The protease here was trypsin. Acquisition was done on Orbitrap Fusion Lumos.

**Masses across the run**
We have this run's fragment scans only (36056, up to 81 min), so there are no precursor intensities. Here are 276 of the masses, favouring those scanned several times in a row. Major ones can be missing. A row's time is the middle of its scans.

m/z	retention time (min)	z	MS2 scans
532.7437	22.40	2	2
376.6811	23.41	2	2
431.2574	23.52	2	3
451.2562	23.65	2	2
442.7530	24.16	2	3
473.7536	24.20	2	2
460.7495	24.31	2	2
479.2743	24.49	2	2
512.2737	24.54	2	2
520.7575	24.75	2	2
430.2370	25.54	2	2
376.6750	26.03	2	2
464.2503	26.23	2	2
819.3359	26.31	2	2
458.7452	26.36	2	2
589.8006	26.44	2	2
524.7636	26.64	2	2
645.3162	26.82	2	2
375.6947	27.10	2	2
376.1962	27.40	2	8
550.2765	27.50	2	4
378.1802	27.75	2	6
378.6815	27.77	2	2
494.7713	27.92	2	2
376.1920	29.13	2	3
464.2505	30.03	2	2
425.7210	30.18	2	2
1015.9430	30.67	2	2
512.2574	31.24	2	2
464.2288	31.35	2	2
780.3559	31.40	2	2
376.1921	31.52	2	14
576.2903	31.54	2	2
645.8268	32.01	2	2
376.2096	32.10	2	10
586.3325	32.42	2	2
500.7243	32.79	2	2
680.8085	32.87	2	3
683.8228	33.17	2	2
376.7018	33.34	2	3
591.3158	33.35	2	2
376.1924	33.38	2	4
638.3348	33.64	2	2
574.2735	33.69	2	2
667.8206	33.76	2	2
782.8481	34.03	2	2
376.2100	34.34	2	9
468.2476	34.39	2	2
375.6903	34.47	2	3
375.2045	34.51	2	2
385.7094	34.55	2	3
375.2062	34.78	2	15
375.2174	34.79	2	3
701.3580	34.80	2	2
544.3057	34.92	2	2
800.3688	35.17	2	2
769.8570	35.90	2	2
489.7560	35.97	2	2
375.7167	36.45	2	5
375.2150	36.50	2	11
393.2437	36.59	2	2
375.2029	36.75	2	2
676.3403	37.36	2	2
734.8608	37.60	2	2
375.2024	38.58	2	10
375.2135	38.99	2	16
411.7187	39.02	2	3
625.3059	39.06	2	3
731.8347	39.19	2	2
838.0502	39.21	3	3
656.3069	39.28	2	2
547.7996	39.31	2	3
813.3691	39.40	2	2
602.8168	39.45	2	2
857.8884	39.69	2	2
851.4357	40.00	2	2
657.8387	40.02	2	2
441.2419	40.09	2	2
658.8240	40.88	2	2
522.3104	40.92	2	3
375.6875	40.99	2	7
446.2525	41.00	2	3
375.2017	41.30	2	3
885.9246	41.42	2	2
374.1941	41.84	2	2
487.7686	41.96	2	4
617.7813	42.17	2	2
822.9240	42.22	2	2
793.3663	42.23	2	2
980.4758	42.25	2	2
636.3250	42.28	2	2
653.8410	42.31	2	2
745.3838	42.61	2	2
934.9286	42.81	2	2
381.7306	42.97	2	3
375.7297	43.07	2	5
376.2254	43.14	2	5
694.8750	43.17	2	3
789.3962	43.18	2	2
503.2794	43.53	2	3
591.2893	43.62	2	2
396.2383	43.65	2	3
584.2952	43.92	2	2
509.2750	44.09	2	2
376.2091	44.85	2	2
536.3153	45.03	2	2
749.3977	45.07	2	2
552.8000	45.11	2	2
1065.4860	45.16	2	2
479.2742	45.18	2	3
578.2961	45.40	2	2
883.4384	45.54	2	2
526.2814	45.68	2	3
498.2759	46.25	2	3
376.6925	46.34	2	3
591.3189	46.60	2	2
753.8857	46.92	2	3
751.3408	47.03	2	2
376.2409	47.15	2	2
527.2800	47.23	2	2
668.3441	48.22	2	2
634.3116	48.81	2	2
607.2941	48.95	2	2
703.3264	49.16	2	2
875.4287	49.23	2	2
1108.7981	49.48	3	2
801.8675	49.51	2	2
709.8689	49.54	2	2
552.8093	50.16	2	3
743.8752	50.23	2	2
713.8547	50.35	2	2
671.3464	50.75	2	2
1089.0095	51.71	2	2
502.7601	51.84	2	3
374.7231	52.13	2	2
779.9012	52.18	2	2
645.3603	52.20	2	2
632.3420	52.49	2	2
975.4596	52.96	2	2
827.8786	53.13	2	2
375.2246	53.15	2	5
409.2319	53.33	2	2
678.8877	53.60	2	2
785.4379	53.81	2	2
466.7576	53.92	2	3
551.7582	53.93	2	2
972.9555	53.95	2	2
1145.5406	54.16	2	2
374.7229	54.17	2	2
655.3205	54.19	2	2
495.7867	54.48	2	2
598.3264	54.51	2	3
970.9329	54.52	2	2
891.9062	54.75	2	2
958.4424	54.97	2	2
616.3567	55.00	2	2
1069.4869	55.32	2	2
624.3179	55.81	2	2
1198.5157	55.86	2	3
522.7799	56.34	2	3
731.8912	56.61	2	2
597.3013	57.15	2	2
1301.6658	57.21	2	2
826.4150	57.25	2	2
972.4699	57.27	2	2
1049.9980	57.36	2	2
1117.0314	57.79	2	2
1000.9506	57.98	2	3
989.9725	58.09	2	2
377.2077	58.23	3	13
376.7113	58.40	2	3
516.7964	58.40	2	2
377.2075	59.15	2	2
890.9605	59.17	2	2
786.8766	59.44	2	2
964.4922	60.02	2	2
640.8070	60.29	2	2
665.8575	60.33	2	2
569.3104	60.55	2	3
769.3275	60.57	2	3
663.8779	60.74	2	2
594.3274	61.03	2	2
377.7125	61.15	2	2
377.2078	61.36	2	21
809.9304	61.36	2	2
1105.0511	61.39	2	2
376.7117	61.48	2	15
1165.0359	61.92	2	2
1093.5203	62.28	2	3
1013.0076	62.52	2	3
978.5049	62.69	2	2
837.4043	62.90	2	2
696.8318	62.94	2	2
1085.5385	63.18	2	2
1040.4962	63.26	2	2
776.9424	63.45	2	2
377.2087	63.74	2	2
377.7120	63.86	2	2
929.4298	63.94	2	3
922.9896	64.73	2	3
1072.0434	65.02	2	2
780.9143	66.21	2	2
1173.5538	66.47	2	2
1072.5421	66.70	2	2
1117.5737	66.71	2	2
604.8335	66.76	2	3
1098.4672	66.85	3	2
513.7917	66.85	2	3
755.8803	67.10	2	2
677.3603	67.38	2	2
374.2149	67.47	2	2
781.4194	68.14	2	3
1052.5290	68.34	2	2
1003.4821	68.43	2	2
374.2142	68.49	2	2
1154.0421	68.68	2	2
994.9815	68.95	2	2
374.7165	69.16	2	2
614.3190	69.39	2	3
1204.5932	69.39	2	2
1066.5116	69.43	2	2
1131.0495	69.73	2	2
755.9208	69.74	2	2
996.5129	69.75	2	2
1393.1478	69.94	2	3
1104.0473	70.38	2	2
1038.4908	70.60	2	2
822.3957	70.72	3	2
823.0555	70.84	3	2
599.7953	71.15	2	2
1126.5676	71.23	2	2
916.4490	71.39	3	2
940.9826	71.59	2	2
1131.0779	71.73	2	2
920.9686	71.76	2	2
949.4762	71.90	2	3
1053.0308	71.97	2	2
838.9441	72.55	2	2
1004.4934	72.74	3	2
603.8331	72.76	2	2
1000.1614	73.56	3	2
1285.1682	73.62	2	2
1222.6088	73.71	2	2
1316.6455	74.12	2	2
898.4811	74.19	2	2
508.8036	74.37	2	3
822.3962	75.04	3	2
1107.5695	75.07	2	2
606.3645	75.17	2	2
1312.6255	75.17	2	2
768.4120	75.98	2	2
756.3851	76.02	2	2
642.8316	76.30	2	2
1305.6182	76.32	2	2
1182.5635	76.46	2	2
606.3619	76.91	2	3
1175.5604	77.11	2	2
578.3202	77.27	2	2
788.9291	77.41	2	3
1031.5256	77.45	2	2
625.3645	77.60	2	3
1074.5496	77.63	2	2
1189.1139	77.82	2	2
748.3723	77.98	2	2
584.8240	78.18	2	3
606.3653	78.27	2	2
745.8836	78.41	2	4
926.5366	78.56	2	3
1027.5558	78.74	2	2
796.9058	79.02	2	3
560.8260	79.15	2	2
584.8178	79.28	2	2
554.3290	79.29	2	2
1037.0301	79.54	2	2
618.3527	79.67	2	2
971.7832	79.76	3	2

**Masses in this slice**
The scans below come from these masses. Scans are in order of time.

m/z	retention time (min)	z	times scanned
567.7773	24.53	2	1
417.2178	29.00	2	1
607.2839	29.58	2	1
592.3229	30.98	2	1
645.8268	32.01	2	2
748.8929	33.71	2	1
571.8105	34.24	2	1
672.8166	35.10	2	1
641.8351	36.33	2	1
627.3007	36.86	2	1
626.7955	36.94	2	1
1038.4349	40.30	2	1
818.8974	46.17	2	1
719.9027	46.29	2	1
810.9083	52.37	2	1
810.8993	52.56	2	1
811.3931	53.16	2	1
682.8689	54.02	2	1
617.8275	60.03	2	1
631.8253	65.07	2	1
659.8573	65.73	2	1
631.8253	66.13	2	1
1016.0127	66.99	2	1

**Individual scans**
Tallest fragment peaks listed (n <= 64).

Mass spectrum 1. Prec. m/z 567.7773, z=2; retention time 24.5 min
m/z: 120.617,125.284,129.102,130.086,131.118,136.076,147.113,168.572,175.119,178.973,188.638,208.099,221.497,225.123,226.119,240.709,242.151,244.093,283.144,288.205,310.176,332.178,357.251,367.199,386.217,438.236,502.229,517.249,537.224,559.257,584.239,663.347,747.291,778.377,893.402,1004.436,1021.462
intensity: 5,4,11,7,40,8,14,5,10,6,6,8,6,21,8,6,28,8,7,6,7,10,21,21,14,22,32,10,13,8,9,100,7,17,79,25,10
Peptide candidates: {"LQDDPQAGYK": 0.99}
Peaks accounted for: 147.113 y1; 310.176 y2; 367.199 y3; 438.236 y4; 663.347 y6; 332.178 y6^2+; 778.377 y7; 893.402 y8; 1021.462 y9; 242.151 b2; 129.102 y1-18; 130.086 y1-17; 1004.436 y9-17; 502.229 y9-18^2+; 225.123 b2-17; 226.119 internal-PQ; 244.093 internal-QD; 136.076 Imm-Y

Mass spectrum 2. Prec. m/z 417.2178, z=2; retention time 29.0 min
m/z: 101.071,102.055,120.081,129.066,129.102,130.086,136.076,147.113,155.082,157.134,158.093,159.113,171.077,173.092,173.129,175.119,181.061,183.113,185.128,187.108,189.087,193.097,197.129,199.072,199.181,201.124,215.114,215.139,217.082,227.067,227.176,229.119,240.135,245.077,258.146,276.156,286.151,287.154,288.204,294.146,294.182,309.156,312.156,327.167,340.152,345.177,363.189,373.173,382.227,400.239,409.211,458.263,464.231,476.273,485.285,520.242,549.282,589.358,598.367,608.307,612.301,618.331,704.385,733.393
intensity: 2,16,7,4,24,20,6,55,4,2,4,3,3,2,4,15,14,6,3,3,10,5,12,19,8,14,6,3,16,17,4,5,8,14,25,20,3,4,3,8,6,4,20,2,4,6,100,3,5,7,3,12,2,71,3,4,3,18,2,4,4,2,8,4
Peptide candidates: {"DELLSEK": 0.60, "EDIITDK": 0.30, "anything else": 0.10}
The fragments do not clearly separate these candidates.
Peaks accounted for, taking the likeliest candidate: 147.113 y1; 276.156 y2; 363.189 y3; 476.273 y4; 589.358 y5; 245.077 b2; 129.102 y1-18; 130.086 y1-17; 258.146 y2-18; 345.177 y3-18; 458.263 y4-18; 227.067 b2-18; 340.152 b3-18; 217.082 a2; 173.129 internal-LS-28; 183.113 internal-LS-18; 199.181 internal-LL-28; 201.124 internal-LS; 227.176 internal-LL; 102.055 Imm-E

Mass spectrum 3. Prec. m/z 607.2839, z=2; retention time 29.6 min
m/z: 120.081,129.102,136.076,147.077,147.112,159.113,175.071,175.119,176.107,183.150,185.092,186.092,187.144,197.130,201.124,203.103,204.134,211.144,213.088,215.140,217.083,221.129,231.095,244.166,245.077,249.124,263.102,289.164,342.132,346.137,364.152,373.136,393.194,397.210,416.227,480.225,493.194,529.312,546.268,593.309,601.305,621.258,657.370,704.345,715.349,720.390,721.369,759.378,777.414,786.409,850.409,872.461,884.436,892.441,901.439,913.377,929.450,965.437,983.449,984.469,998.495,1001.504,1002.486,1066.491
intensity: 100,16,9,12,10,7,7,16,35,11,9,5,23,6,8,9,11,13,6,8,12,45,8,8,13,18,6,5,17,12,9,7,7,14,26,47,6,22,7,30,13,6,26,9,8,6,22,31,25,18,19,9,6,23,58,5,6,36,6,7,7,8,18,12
Peptide candidates: {"FTDEQISAM(ox)R": 0.99}
Peaks accounted for: 175.119 y1; 393.194 y3; 480.225 y4; 593.309 y5; 721.369 y6; 850.409 y7; 965.437 y8; 1066.491 y9; 249.124 b2; 364.152 b3; 493.194 b4; 621.258 b5; 416.227 y4-64; 529.312 y5-64; 657.370 y6-64; 704.345 y6-17; 786.409 y7-64; 901.439 y8-64; 1002.486 y9-64; 346.137 b3-18; 221.129 a2; 373.136 internal-DEQ; 120.081 Imm-F

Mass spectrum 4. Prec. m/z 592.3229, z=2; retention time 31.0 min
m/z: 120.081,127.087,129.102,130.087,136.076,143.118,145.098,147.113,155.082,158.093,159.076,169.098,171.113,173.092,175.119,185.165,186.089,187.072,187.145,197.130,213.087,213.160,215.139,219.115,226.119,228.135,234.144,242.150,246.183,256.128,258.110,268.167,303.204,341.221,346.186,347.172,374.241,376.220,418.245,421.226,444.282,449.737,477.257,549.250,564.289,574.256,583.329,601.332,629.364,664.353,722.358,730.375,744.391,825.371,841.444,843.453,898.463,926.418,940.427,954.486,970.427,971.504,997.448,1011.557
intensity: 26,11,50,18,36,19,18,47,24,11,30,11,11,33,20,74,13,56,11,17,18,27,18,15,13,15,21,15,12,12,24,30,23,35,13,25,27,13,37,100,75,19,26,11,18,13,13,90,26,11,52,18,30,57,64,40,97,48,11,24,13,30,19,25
Peptide candidates: {"TALGPDGQPLSK": 0.99}
Peaks accounted for: 147.113 y1; 234.144 y2; 444.282 y4; 629.364 y6; 744.391 y7; 841.444 y8; 421.226 y8^2+; 898.463 y9; 449.737 y9^2+; 1011.557 y10; 173.092 b2; 129.102 y1-18; 130.087 y1-17; 155.082 b2-18; 268.167 b3-18; 145.098 a2; 242.150 internal-ALG

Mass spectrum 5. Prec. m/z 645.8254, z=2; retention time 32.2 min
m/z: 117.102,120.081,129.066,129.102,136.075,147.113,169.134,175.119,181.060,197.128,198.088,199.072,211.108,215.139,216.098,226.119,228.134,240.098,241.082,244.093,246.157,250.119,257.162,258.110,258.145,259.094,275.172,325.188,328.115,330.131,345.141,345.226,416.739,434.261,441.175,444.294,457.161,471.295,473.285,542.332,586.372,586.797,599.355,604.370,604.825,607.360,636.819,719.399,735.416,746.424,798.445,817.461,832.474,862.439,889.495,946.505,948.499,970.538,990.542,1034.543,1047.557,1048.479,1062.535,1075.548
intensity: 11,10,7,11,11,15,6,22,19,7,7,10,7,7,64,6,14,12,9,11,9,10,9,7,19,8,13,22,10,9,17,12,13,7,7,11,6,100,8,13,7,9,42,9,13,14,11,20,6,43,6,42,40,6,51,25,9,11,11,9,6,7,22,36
Peptide candidates: {"SQEEAFGAPVQK": 0.99}
Peaks accounted for: 147.113 y1; 275.172 y2; 471.295 y4; 542.332 y5; 599.355 y6; 746.424 y7; 817.461 y8; 946.505 y9; 1075.548 y10; 216.098 b2; 345.141 b3; 129.102 y1-18; 257.162 y2-18; 258.145 y2-17; 198.088 b2-18; 199.072 b2-17; 328.115 b3-17; 457.161 b4-17; 636.819 precursor-18^2+; 129.066 internal-GA; 169.134 internal-PV-28; 197.128 internal-PV; 226.119 internal-GAP; 228.134 internal-VQ; 240.098 internal-QE-18; 241.082 internal-EE-18; 258.110 internal-QE; 259.094 internal-EE; 325.188 internal-PVQ; 330.131 internal-EEA; 120.081 Imm-F

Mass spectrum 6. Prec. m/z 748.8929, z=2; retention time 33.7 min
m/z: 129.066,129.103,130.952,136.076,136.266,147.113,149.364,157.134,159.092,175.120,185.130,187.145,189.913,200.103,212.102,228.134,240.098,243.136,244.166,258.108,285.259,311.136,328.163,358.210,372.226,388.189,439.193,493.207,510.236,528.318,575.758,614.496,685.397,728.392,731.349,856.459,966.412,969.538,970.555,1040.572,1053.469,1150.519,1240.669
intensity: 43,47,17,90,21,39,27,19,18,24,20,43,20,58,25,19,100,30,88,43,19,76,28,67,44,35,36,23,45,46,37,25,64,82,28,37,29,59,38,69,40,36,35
Peptide candidates: {"EQAQALQAEGINPK": 0.99}
Peaks accounted for: 147.113 y1; 244.166 y2; 358.210 y3; 528.318 y5; 728.392 y7; 856.459 y8; 969.538 y9; 1040.572 y10; 258.108 b2; 129.103 y1-18; 240.098 b2-18; 311.136 b3-18; 439.193 b4-18; 510.236 b5-18; 157.134 internal-AL-28; 185.130 internal-AL; 200.103 internal-QA; 212.102 internal-NP; 228.134 internal-IN; 328.163 internal-QAQ

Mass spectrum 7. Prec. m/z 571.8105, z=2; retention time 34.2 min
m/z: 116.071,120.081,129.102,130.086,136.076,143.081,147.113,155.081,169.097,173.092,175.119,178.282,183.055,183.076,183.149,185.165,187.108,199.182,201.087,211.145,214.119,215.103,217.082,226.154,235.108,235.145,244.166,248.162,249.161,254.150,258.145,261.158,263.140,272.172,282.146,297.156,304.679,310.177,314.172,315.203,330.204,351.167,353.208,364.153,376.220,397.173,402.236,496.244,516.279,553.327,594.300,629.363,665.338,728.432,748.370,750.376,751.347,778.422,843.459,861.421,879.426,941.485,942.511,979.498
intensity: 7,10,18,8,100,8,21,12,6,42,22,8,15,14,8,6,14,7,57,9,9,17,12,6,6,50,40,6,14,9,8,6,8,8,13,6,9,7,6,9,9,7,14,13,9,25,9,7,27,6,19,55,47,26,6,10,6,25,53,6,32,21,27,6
Peptide candidates: {"EAVDVINSAPK": 0.99}
Peaks accounted for: 147.113 y1; 244.166 y2; 315.203 y3; 402.236 y4; 516.279 y5; 629.363 y6; 728.432 y7; 843.459 y8; 201.087 b2; 129.102 y1-18; 130.086 y1-17; 226.154 y2-18; 183.076 b2-18; 282.146 b3-18; 397.173 b4-18; 496.244 b5-18; 173.092 a2; 314.172 internal-VDV

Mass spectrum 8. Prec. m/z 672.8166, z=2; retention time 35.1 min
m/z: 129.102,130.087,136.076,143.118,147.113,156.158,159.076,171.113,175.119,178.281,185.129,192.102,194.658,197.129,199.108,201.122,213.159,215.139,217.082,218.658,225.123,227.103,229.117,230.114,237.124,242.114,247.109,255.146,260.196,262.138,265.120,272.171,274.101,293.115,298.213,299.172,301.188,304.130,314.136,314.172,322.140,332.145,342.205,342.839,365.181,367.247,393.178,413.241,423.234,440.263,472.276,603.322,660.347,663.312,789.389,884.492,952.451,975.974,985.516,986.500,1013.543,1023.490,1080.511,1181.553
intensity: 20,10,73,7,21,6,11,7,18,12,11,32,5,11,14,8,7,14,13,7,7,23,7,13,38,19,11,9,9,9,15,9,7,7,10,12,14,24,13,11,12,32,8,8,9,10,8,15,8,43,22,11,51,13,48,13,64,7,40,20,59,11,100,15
Peptide candidates: {"YTGAYEGYPAPR": 0.99}
Peaks accounted for: 175.119 y1; 272.171 y2; 440.263 y4; 603.322 y5; 660.347 y6; 789.389 y7; 952.451 y8; 1023.490 y9; 1080.511 y10; 1181.553 y11; 265.120 b2; 322.140 b3; 393.178 b4; 255.146 y2-17; 423.234 y4-17; 247.109 b2-18; 304.130 b3-18; 237.124 a2; 365.181 a4; 159.076 internal-TG; 230.114 internal-TGA; 293.115 internal-YE; 136.076 Imm-Y

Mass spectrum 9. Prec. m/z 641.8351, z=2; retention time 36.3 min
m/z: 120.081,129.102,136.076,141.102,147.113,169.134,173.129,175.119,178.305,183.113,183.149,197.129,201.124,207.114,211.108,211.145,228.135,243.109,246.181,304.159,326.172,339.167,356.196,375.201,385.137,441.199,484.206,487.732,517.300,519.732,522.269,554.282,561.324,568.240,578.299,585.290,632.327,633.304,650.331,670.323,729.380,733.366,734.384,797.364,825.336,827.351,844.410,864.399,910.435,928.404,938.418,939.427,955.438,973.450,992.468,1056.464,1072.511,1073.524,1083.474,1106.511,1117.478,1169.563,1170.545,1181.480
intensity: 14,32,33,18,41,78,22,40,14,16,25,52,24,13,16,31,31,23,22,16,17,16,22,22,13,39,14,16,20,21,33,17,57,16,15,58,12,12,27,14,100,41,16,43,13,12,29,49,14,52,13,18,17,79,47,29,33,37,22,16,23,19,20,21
Peptide candidates: {"IPVEDPDGDVVK": 0.99}
Peaks accounted for: 147.113 y1; 246.181 y2; 517.300 y5; 632.327 y6; 729.380 y7; 844.410 y8; 973.450 y9; 1072.511 y10; 1169.563 y11; 585.290 y11^2+; 211.145 b2; 554.282 b5; 938.418 b9; 129.102 y1-18; 955.438 y9-18; 183.149 a2; 326.172 internal-PVE; 385.137 internal-DPDG; 441.199 internal-PVED; 484.206 internal-PDGDV

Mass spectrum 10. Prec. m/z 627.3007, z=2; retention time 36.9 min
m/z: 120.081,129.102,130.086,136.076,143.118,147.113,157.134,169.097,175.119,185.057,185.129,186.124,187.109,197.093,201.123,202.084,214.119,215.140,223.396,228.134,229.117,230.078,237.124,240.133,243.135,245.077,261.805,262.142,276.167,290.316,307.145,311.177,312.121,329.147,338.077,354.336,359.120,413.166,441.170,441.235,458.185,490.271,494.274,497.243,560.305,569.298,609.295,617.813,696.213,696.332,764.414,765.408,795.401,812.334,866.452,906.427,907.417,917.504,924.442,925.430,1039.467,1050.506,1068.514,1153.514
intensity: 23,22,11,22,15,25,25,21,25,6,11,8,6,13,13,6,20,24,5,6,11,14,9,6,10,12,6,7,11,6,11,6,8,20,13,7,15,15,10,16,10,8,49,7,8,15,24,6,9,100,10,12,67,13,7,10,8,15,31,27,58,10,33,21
Peptide candidates: {"VNDEVSDAFTR selected as M+1": 0.99}
Peaks accounted for: 175.119 y1; 276.167 y2; 494.274 y4; 609.295 y5; 696.332 y6; 795.401 y7; 924.442 y8; 1039.467 y9; 1153.514 y10; 214.119 b2; 329.147 b3; 458.185 b4; 906.427 y8-18; 907.417 y8-17; 197.093 b2-17; 312.121 b3-17; 186.124 a2; 169.097 internal-VS-18; 187.109 internal-VS; 201.123 internal-EV-28; 202.084 internal-ND-28; 229.117 internal-EV; 230.078 internal-ND; 245.077 internal-DE; 359.120 internal-NDE; 120.081 Imm-F

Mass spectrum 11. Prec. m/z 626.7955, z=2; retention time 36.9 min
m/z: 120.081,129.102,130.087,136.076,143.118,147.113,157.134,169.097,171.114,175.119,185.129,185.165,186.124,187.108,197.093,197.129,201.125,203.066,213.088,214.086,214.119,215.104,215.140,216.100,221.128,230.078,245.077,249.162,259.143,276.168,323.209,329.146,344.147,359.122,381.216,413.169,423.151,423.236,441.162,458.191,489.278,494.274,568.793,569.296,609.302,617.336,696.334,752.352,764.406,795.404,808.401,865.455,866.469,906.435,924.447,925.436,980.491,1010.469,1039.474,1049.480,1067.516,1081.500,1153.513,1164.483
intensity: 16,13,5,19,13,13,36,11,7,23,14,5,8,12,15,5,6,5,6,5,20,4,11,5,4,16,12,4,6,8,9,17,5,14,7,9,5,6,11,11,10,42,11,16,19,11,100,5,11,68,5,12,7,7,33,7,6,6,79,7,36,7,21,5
Peptide candidates: {"VNDEVSDAFTR": 0.99}
Peaks accounted for: 175.119 y1; 276.168 y2; 423.236 y3; 494.274 y4; 609.302 y5; 696.334 y6; 795.404 y7; 924.447 y8; 1039.474 y9; 1153.513 y10; 214.119 b2; 329.146 b3; 458.191 b4; 259.143 y2-17; 906.435 y8-18; 197.093 b2-17; 441.162 b4-17; 186.124 a2; 169.097 internal-VS-18; 187.108 internal-VS; 203.066 internal-SD; 230.078 internal-ND; 245.077 internal-DE; 344.147 internal-DEV; 359.122 internal-NDE; 120.081 Imm-F

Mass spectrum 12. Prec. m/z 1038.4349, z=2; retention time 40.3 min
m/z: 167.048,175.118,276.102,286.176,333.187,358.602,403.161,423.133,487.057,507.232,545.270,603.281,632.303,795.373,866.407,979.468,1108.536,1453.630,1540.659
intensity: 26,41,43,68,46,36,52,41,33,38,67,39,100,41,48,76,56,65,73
Peptide candidates: {"M(ox)QM(ox)LSDDDELAYSPDSAR": 0.99}
Peaks accounted for: 175.118 y1; 333.187 y3; 545.270 y5; 632.303 y6; 795.373 y7; 866.407 y8; 979.468 y9; 1108.536 y10; 1453.630 y13; 1540.659 y14; 276.102 b2; 423.133 b3; 603.281 y11-18^2+

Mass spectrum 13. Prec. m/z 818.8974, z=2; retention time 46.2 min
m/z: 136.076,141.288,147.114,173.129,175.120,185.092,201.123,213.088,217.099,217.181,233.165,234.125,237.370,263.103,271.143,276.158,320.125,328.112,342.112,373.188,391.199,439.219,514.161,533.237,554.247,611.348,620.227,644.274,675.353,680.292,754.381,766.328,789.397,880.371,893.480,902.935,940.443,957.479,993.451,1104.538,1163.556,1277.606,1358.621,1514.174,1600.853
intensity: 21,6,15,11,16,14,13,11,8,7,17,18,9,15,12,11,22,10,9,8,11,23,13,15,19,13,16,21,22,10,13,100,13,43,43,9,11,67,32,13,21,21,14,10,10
Peptide candidates: {"FDGVNFPANGPVM(ox)QK": 0.99}
Peaks accounted for: 147.114 y1; 675.353 y6; 789.397 y7; 957.479 y9; 1104.538 y10; 263.103 b2; 320.125 b3; 533.237 b5; 680.292 b6; 893.480 y9-64; 940.443 y9-17; 271.143 internal-GVN

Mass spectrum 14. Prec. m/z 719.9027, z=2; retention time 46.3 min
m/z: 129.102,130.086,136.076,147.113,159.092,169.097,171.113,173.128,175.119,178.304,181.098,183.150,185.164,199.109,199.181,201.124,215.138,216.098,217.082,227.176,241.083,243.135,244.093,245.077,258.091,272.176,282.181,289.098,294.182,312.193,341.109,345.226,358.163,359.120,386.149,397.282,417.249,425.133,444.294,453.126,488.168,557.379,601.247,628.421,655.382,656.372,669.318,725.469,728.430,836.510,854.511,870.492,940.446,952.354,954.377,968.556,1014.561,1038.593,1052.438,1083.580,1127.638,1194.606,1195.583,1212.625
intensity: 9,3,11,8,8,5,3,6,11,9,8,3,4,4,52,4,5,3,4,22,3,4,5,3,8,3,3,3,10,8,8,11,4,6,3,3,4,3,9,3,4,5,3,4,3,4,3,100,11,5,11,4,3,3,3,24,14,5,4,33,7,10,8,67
Peptide candidates: {"LIEDNEPALVVAR": 0.99}
Peaks accounted for: 175.119 y1; 345.226 y3; 444.294 y4; 557.379 y5; 628.421 y6; 725.469 y7; 854.511 y8; 968.556 y9; 1083.580 y10; 1212.625 y11; 227.176 b2; 1194.606 y11-18; 199.181 a2; 169.097 internal-PA; 171.113 internal-VA; 215.138 internal-IE-28; 216.098 internal-NE-28; 217.082 internal-ED-28; 243.135 internal-IE; 244.093 internal-NE; 245.077 internal-ED; 282.181 internal-PAL; 341.109 internal-EDN-18; 358.163 internal-IED; 359.120 internal-EDN

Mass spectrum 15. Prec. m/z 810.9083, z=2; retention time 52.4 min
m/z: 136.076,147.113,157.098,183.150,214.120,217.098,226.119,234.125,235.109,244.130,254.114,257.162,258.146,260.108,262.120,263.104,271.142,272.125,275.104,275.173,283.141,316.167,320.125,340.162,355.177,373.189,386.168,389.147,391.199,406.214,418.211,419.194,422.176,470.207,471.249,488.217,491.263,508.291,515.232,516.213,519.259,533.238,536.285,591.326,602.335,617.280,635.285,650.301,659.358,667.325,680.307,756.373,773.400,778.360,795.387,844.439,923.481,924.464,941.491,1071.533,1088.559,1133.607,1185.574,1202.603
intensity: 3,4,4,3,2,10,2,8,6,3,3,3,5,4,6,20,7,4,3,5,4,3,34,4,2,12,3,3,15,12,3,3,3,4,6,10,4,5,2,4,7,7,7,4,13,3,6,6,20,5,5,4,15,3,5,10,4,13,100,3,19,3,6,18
Compared with scan 13, this peptide measures about 15.98 Da lighter. Shared peaks include scan 13's b2, b3, b5, b6 and y1. Shifted by that mass: that scan's y7 to 773.400, y9 to 941.491, y10 to 1088.559.
Peptide candidates: {"FDGVNFPANGPVMQK": 0.90}
Peaks accounted for: 147.113 y1; 275.173 y2; 406.214 y3; 602.335 y5; 659.358 y6; 773.400 y7; 844.439 y8; 941.491 y9; 471.249 y9^2+; 1088.559 y10; 1202.603 y11; 263.104 b2; 320.125 b3; 419.194 b4; 533.238 b5; 680.307 b6; 257.162 y2-18; 258.146 y2-17; 756.373 y7-17; 924.464 y9-17; 1071.533 y10-17; 1185.574 y11-17; 515.232 b5-18; 516.213 b5-17; 235.109 a2; 391.199 a4; 157.098 internal-GV; 214.120 internal-VN; 234.125 internal-NF-28; 260.108 internal-MQ; 262.120 internal-NF; 271.142 internal-GVN; 272.125 internal-DGV; 283.141 internal-PAN; 316.167 internal-FPA; 340.162 internal-PANG; 386.168 internal-DGVN; 418.211 internal-GVNF; 536.285 internal-PANGPV

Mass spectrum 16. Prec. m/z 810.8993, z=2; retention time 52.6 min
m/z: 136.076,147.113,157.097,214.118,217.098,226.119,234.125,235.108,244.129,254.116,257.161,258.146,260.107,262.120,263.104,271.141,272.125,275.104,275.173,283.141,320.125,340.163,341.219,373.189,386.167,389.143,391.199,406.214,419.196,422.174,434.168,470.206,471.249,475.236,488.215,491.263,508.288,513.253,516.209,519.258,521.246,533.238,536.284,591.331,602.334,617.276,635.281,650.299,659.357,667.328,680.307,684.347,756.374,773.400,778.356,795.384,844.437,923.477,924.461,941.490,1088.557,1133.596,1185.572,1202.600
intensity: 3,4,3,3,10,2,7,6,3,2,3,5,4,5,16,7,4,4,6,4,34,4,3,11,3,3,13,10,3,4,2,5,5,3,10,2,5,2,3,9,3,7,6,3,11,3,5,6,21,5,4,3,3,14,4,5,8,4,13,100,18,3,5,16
Same precursor as scan 15 and at about the same time. Recurring here: scan 15's y5, y6, y7, y8, y9, y9^2+, y10 and y11.
Peptide candidates: {"FDGVNFPANGPVMQK": 0.99}
Peaks accounted for: 147.113 y1; 275.173 y2; 406.214 y3; 602.334 y5; 659.357 y6; 773.400 y7; 844.437 y8; 941.490 y9; 471.249 y9^2+; 1088.557 y10; 1202.600 y11; 263.104 b2; 320.125 b3; 419.196 b4; 533.238 b5; 680.307 b6; 257.161 y2-18; 258.146 y2-17; 756.374 y7-17; 924.461 y9-17; 1185.572 y11-17; 516.209 b5-17; 235.108 a2; 391.199 a4; 157.097 internal-GV; 214.118 internal-VN; 234.125 internal-NF-28; 260.107 internal-MQ; 262.120 internal-NF; 271.141 internal-GVN; 272.125 internal-DGV; 283.141 internal-PAN; 340.163 internal-PANG; 386.167 internal-DGVN; 536.284 internal-PANGPV

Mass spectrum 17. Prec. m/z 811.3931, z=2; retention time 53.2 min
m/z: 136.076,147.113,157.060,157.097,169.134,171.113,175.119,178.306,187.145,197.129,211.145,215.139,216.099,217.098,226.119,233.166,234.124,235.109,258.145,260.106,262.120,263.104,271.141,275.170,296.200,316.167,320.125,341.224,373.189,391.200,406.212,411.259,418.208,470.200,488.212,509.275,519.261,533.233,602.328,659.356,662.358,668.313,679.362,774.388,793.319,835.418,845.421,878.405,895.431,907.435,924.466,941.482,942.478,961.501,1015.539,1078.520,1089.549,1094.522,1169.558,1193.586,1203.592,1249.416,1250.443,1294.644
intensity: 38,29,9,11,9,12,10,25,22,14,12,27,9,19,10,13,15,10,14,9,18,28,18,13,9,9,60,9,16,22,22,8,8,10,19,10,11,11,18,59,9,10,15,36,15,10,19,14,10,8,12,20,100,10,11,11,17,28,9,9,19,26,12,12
Relative to scan 15, this peptide measures about 0.97 Da heavier. Recurring here: that scan's b2, b3, b5, y1, y2, y3, y5 and y6. Shifted by that mass: scan 15's y7 to 774.388, y8 to 845.421, y9 to 942.478, y10 to 1089.549, y11 to 1203.592.
Peptide candidates: {"FDGVNFPAN(deam)GPVMQK": 0.99}
Peaks accounted for: 147.113 y1; 275.170 y2; 406.212 y3; 602.328 y5; 659.356 y6; 774.388 y7; 845.421 y8; 942.478 y9; 1089.549 y10; 1203.592 y11; 263.104 b2; 320.125 b3; 533.233 b5; 258.145 y2-17; 235.109 a2; 271.141 internal-GVN; 316.167 internal-FPA; 418.208 internal-GVNF

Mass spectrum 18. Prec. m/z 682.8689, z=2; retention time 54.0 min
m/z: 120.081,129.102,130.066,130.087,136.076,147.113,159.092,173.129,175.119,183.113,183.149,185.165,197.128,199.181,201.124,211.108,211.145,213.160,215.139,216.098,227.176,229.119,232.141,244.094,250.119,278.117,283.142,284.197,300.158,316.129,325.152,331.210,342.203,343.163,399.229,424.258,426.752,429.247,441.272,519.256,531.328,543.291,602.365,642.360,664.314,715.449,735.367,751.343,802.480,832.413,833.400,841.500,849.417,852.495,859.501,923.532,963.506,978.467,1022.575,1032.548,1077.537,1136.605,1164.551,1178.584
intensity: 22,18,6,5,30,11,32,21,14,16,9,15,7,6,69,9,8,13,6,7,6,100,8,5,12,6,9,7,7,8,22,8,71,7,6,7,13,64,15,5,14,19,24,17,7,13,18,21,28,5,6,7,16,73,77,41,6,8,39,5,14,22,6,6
Peptide candidates: {"EVNYGSLATVVGR": 0.90}
Peaks accounted for: 175.119 y1; 232.141 y2; 331.210 y3; 531.328 y5; 602.365 y6; 715.449 y7; 802.480 y8; 859.501 y9; 1022.575 y10; 1136.605 y11; 229.119 b2; 343.163 b3; 841.500 y9-18; 211.108 b2-18; 325.152 b3-18; 201.124 a2; 250.119 internal-NY-28; 278.117 internal-NY; 136.076 Imm-Y

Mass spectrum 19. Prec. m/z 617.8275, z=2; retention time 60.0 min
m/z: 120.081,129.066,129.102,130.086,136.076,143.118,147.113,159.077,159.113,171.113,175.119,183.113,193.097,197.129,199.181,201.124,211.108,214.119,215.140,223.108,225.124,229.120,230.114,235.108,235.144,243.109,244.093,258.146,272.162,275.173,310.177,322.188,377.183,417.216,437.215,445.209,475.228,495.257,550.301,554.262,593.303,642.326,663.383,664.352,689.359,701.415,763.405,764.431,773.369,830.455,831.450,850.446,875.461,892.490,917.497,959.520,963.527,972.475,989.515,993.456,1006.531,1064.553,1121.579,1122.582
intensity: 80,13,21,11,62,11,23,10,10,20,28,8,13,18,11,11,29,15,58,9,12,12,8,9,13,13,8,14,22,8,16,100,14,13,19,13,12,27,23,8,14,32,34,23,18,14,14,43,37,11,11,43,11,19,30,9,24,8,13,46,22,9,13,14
Peptide candidates: {"(ac)-SVNQTLLDFR": 0.99}
Peaks accounted for: 175.119 y1; 322.188 y2; 437.215 y3; 550.301 y4; 663.383 y5; 764.431 y6; 892.490 y7; 1006.531 y8; 229.120 b2; 875.461 y7-17; 989.515 y8-17; 495.257 y8-17^2+; 211.108 b2-18; 554.262 b5-18; 201.124 a2; 120.081 Imm-F

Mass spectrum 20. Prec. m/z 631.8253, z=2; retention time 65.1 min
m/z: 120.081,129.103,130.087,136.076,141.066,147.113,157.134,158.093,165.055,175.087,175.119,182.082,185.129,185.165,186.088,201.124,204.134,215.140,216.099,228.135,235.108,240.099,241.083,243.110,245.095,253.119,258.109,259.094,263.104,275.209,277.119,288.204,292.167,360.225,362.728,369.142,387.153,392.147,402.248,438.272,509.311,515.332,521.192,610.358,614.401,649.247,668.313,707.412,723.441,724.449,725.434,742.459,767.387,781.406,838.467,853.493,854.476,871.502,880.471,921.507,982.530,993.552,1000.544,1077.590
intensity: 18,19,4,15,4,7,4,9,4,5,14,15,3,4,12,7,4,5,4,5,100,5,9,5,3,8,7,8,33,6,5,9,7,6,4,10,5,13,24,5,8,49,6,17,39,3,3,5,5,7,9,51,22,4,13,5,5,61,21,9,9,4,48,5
Peptide candidates: {"DFEEQVLNLR": 0.99}
Peaks accounted for: 175.119 y1; 288.204 y2; 402.248 y3; 515.332 y4; 614.401 y5; 742.459 y6; 871.502 y7; 1000.544 y8; 263.104 b2; 392.147 b3; 521.192 b4; 649.247 b5; 158.093 y1-17; 725.434 y6-17; 853.493 y7-18; 854.476 y7-17; 982.530 y8-18; 245.095 b2-18; 235.108 a2; 228.135 internal-QV; 240.099 internal-EQ-18; 241.083 internal-EE-18; 258.109 internal-EQ; 259.094 internal-EE; 277.119 internal-FE; 369.142 internal-EEQ-18; 387.153 internal-EEQ; 120.081 Imm-F

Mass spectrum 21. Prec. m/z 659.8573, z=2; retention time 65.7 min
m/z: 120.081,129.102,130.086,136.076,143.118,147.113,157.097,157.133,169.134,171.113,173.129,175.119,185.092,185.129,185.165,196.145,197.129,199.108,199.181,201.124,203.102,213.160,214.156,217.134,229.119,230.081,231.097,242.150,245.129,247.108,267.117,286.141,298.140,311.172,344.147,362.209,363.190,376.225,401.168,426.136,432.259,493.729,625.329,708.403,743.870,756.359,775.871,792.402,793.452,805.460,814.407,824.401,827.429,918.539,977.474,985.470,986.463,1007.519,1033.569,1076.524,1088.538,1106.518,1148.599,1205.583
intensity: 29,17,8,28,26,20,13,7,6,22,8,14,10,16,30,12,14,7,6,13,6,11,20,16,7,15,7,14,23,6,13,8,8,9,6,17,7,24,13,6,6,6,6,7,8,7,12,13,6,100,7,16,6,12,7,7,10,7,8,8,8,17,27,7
Peptide candidates: {"AVDDLPYLGSLR": 0.99}
Peaks accounted for: 175.119 y1; 432.259 y4; 708.403 y6; 805.460 y7; 918.539 y8; 1033.569 y9; 1148.599 y10; 171.113 b2; 286.141 b3; 401.168 b4; 756.359 b7-18; 143.118 a2; 344.147 internal-DDL; 136.076 Imm-Y

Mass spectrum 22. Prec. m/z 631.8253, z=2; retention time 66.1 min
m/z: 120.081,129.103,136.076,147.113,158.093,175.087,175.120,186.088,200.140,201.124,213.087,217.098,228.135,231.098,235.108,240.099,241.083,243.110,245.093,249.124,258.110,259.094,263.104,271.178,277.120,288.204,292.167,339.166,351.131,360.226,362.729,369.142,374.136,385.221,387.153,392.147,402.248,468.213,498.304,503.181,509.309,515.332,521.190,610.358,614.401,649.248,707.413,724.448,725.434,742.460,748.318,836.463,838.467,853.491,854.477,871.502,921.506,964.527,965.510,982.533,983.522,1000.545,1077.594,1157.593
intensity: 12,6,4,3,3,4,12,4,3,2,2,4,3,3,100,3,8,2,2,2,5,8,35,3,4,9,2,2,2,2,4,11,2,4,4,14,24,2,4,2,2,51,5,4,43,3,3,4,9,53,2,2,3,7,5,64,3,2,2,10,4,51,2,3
The same precursor as scan 20. Recurring here: that scan's y1, y2, y3, y4, y5, y6, y7 and y8.
Peptide candidates: {"DFEEQVLNLR": 0.99}
Peaks accounted for: 175.120 y1; 288.204 y2; 402.248 y3; 515.332 y4; 614.401 y5; 742.460 y6; 871.502 y7; 1000.545 y8; 263.104 b2; 392.147 b3; 521.190 b4; 649.248 b5; 748.318 b6; 158.093 y1-17; 271.178 y2-17; 385.221 y3-17; 498.304 y4-17; 725.434 y6-17; 853.491 y7-18; 854.477 y7-17; 982.533 y8-18; 983.522 y8-17; 245.093 b2-18; 374.136 b3-18; 503.181 b4-18; 235.108 a2; 200.140 internal-QV-28; 228.135 internal-QV; 231.098 internal-EE-28; 240.099 internal-EQ-18; 241.083 internal-EE-18; 249.124 internal-FE-28; 258.110 internal-EQ; 259.094 internal-EE; 277.120 internal-FE; 369.142 internal-EEQ-18; 387.153 internal-EEQ; 120.081 Imm-F

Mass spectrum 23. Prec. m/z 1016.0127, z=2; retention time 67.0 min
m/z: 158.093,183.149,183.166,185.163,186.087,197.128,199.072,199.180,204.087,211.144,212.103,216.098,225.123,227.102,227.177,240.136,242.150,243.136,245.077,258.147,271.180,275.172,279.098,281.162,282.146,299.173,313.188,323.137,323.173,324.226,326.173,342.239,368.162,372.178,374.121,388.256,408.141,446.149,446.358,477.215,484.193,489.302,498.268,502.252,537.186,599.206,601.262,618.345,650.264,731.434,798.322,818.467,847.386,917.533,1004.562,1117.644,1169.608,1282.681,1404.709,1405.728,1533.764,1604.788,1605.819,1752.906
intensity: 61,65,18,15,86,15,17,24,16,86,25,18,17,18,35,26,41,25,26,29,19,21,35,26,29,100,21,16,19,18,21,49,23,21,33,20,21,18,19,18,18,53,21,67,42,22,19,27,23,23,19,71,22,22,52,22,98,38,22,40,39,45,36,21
Peptide candidates: {"NALQAEGDDLSVSLETLQK": 0.90}
Peaks accounted for: 275.172 y2; 388.256 y3; 489.302 y4; 618.345 y5; 731.434 y6; 818.467 y7; 917.533 y8; 1004.562 y9; 1117.644 y10; 1404.709 y13; 1533.764 y14; 1604.788 y15; 186.087 b2; 299.173 b3; 498.268 b5; 258.147 y2-17; 281.162 b3-18; 282.146 b3-17; 158.093 a2; 271.180 a3; 313.188 internal-ALQ

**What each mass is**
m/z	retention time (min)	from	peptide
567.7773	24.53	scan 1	LQDDPQAGYK
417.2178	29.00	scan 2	DELLSEK (uncertain)
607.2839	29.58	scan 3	FTDEQISAM(ox)R
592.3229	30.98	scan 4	TALGPDGQPLSK
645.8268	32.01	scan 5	SQEEAFGAPVQK
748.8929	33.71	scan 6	EQAQALQAEGINPK
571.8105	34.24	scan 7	EAVDVINSAPK
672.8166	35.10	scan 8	YTGAYEGYPAPR
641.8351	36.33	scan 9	IPVEDPDGDVVK
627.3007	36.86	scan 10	VNDEVSDAFTR selected as M+1
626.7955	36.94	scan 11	VNDEVSDAFTR
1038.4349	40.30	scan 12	M(ox)QM(ox)LSDDDELAYSPDSAR
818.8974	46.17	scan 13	FDGVNFPANGPVM(ox)QK
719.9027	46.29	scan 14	LIEDNEPALVVAR
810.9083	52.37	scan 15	FDGVNFPANGPVMQK
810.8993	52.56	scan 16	FDGVNFPANGPVMQK
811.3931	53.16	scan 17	FDGVNFPAN(deam)GPVMQK
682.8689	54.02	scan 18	EVNYGSLATVVGR
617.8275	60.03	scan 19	(ac)-SVNQTLLDFR
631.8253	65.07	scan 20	DFEEQVLNLR
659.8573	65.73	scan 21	AVDDLPYLGSLR
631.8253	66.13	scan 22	DFEEQVLNLR
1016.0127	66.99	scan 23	NALQAEGDDLSVSLETLQK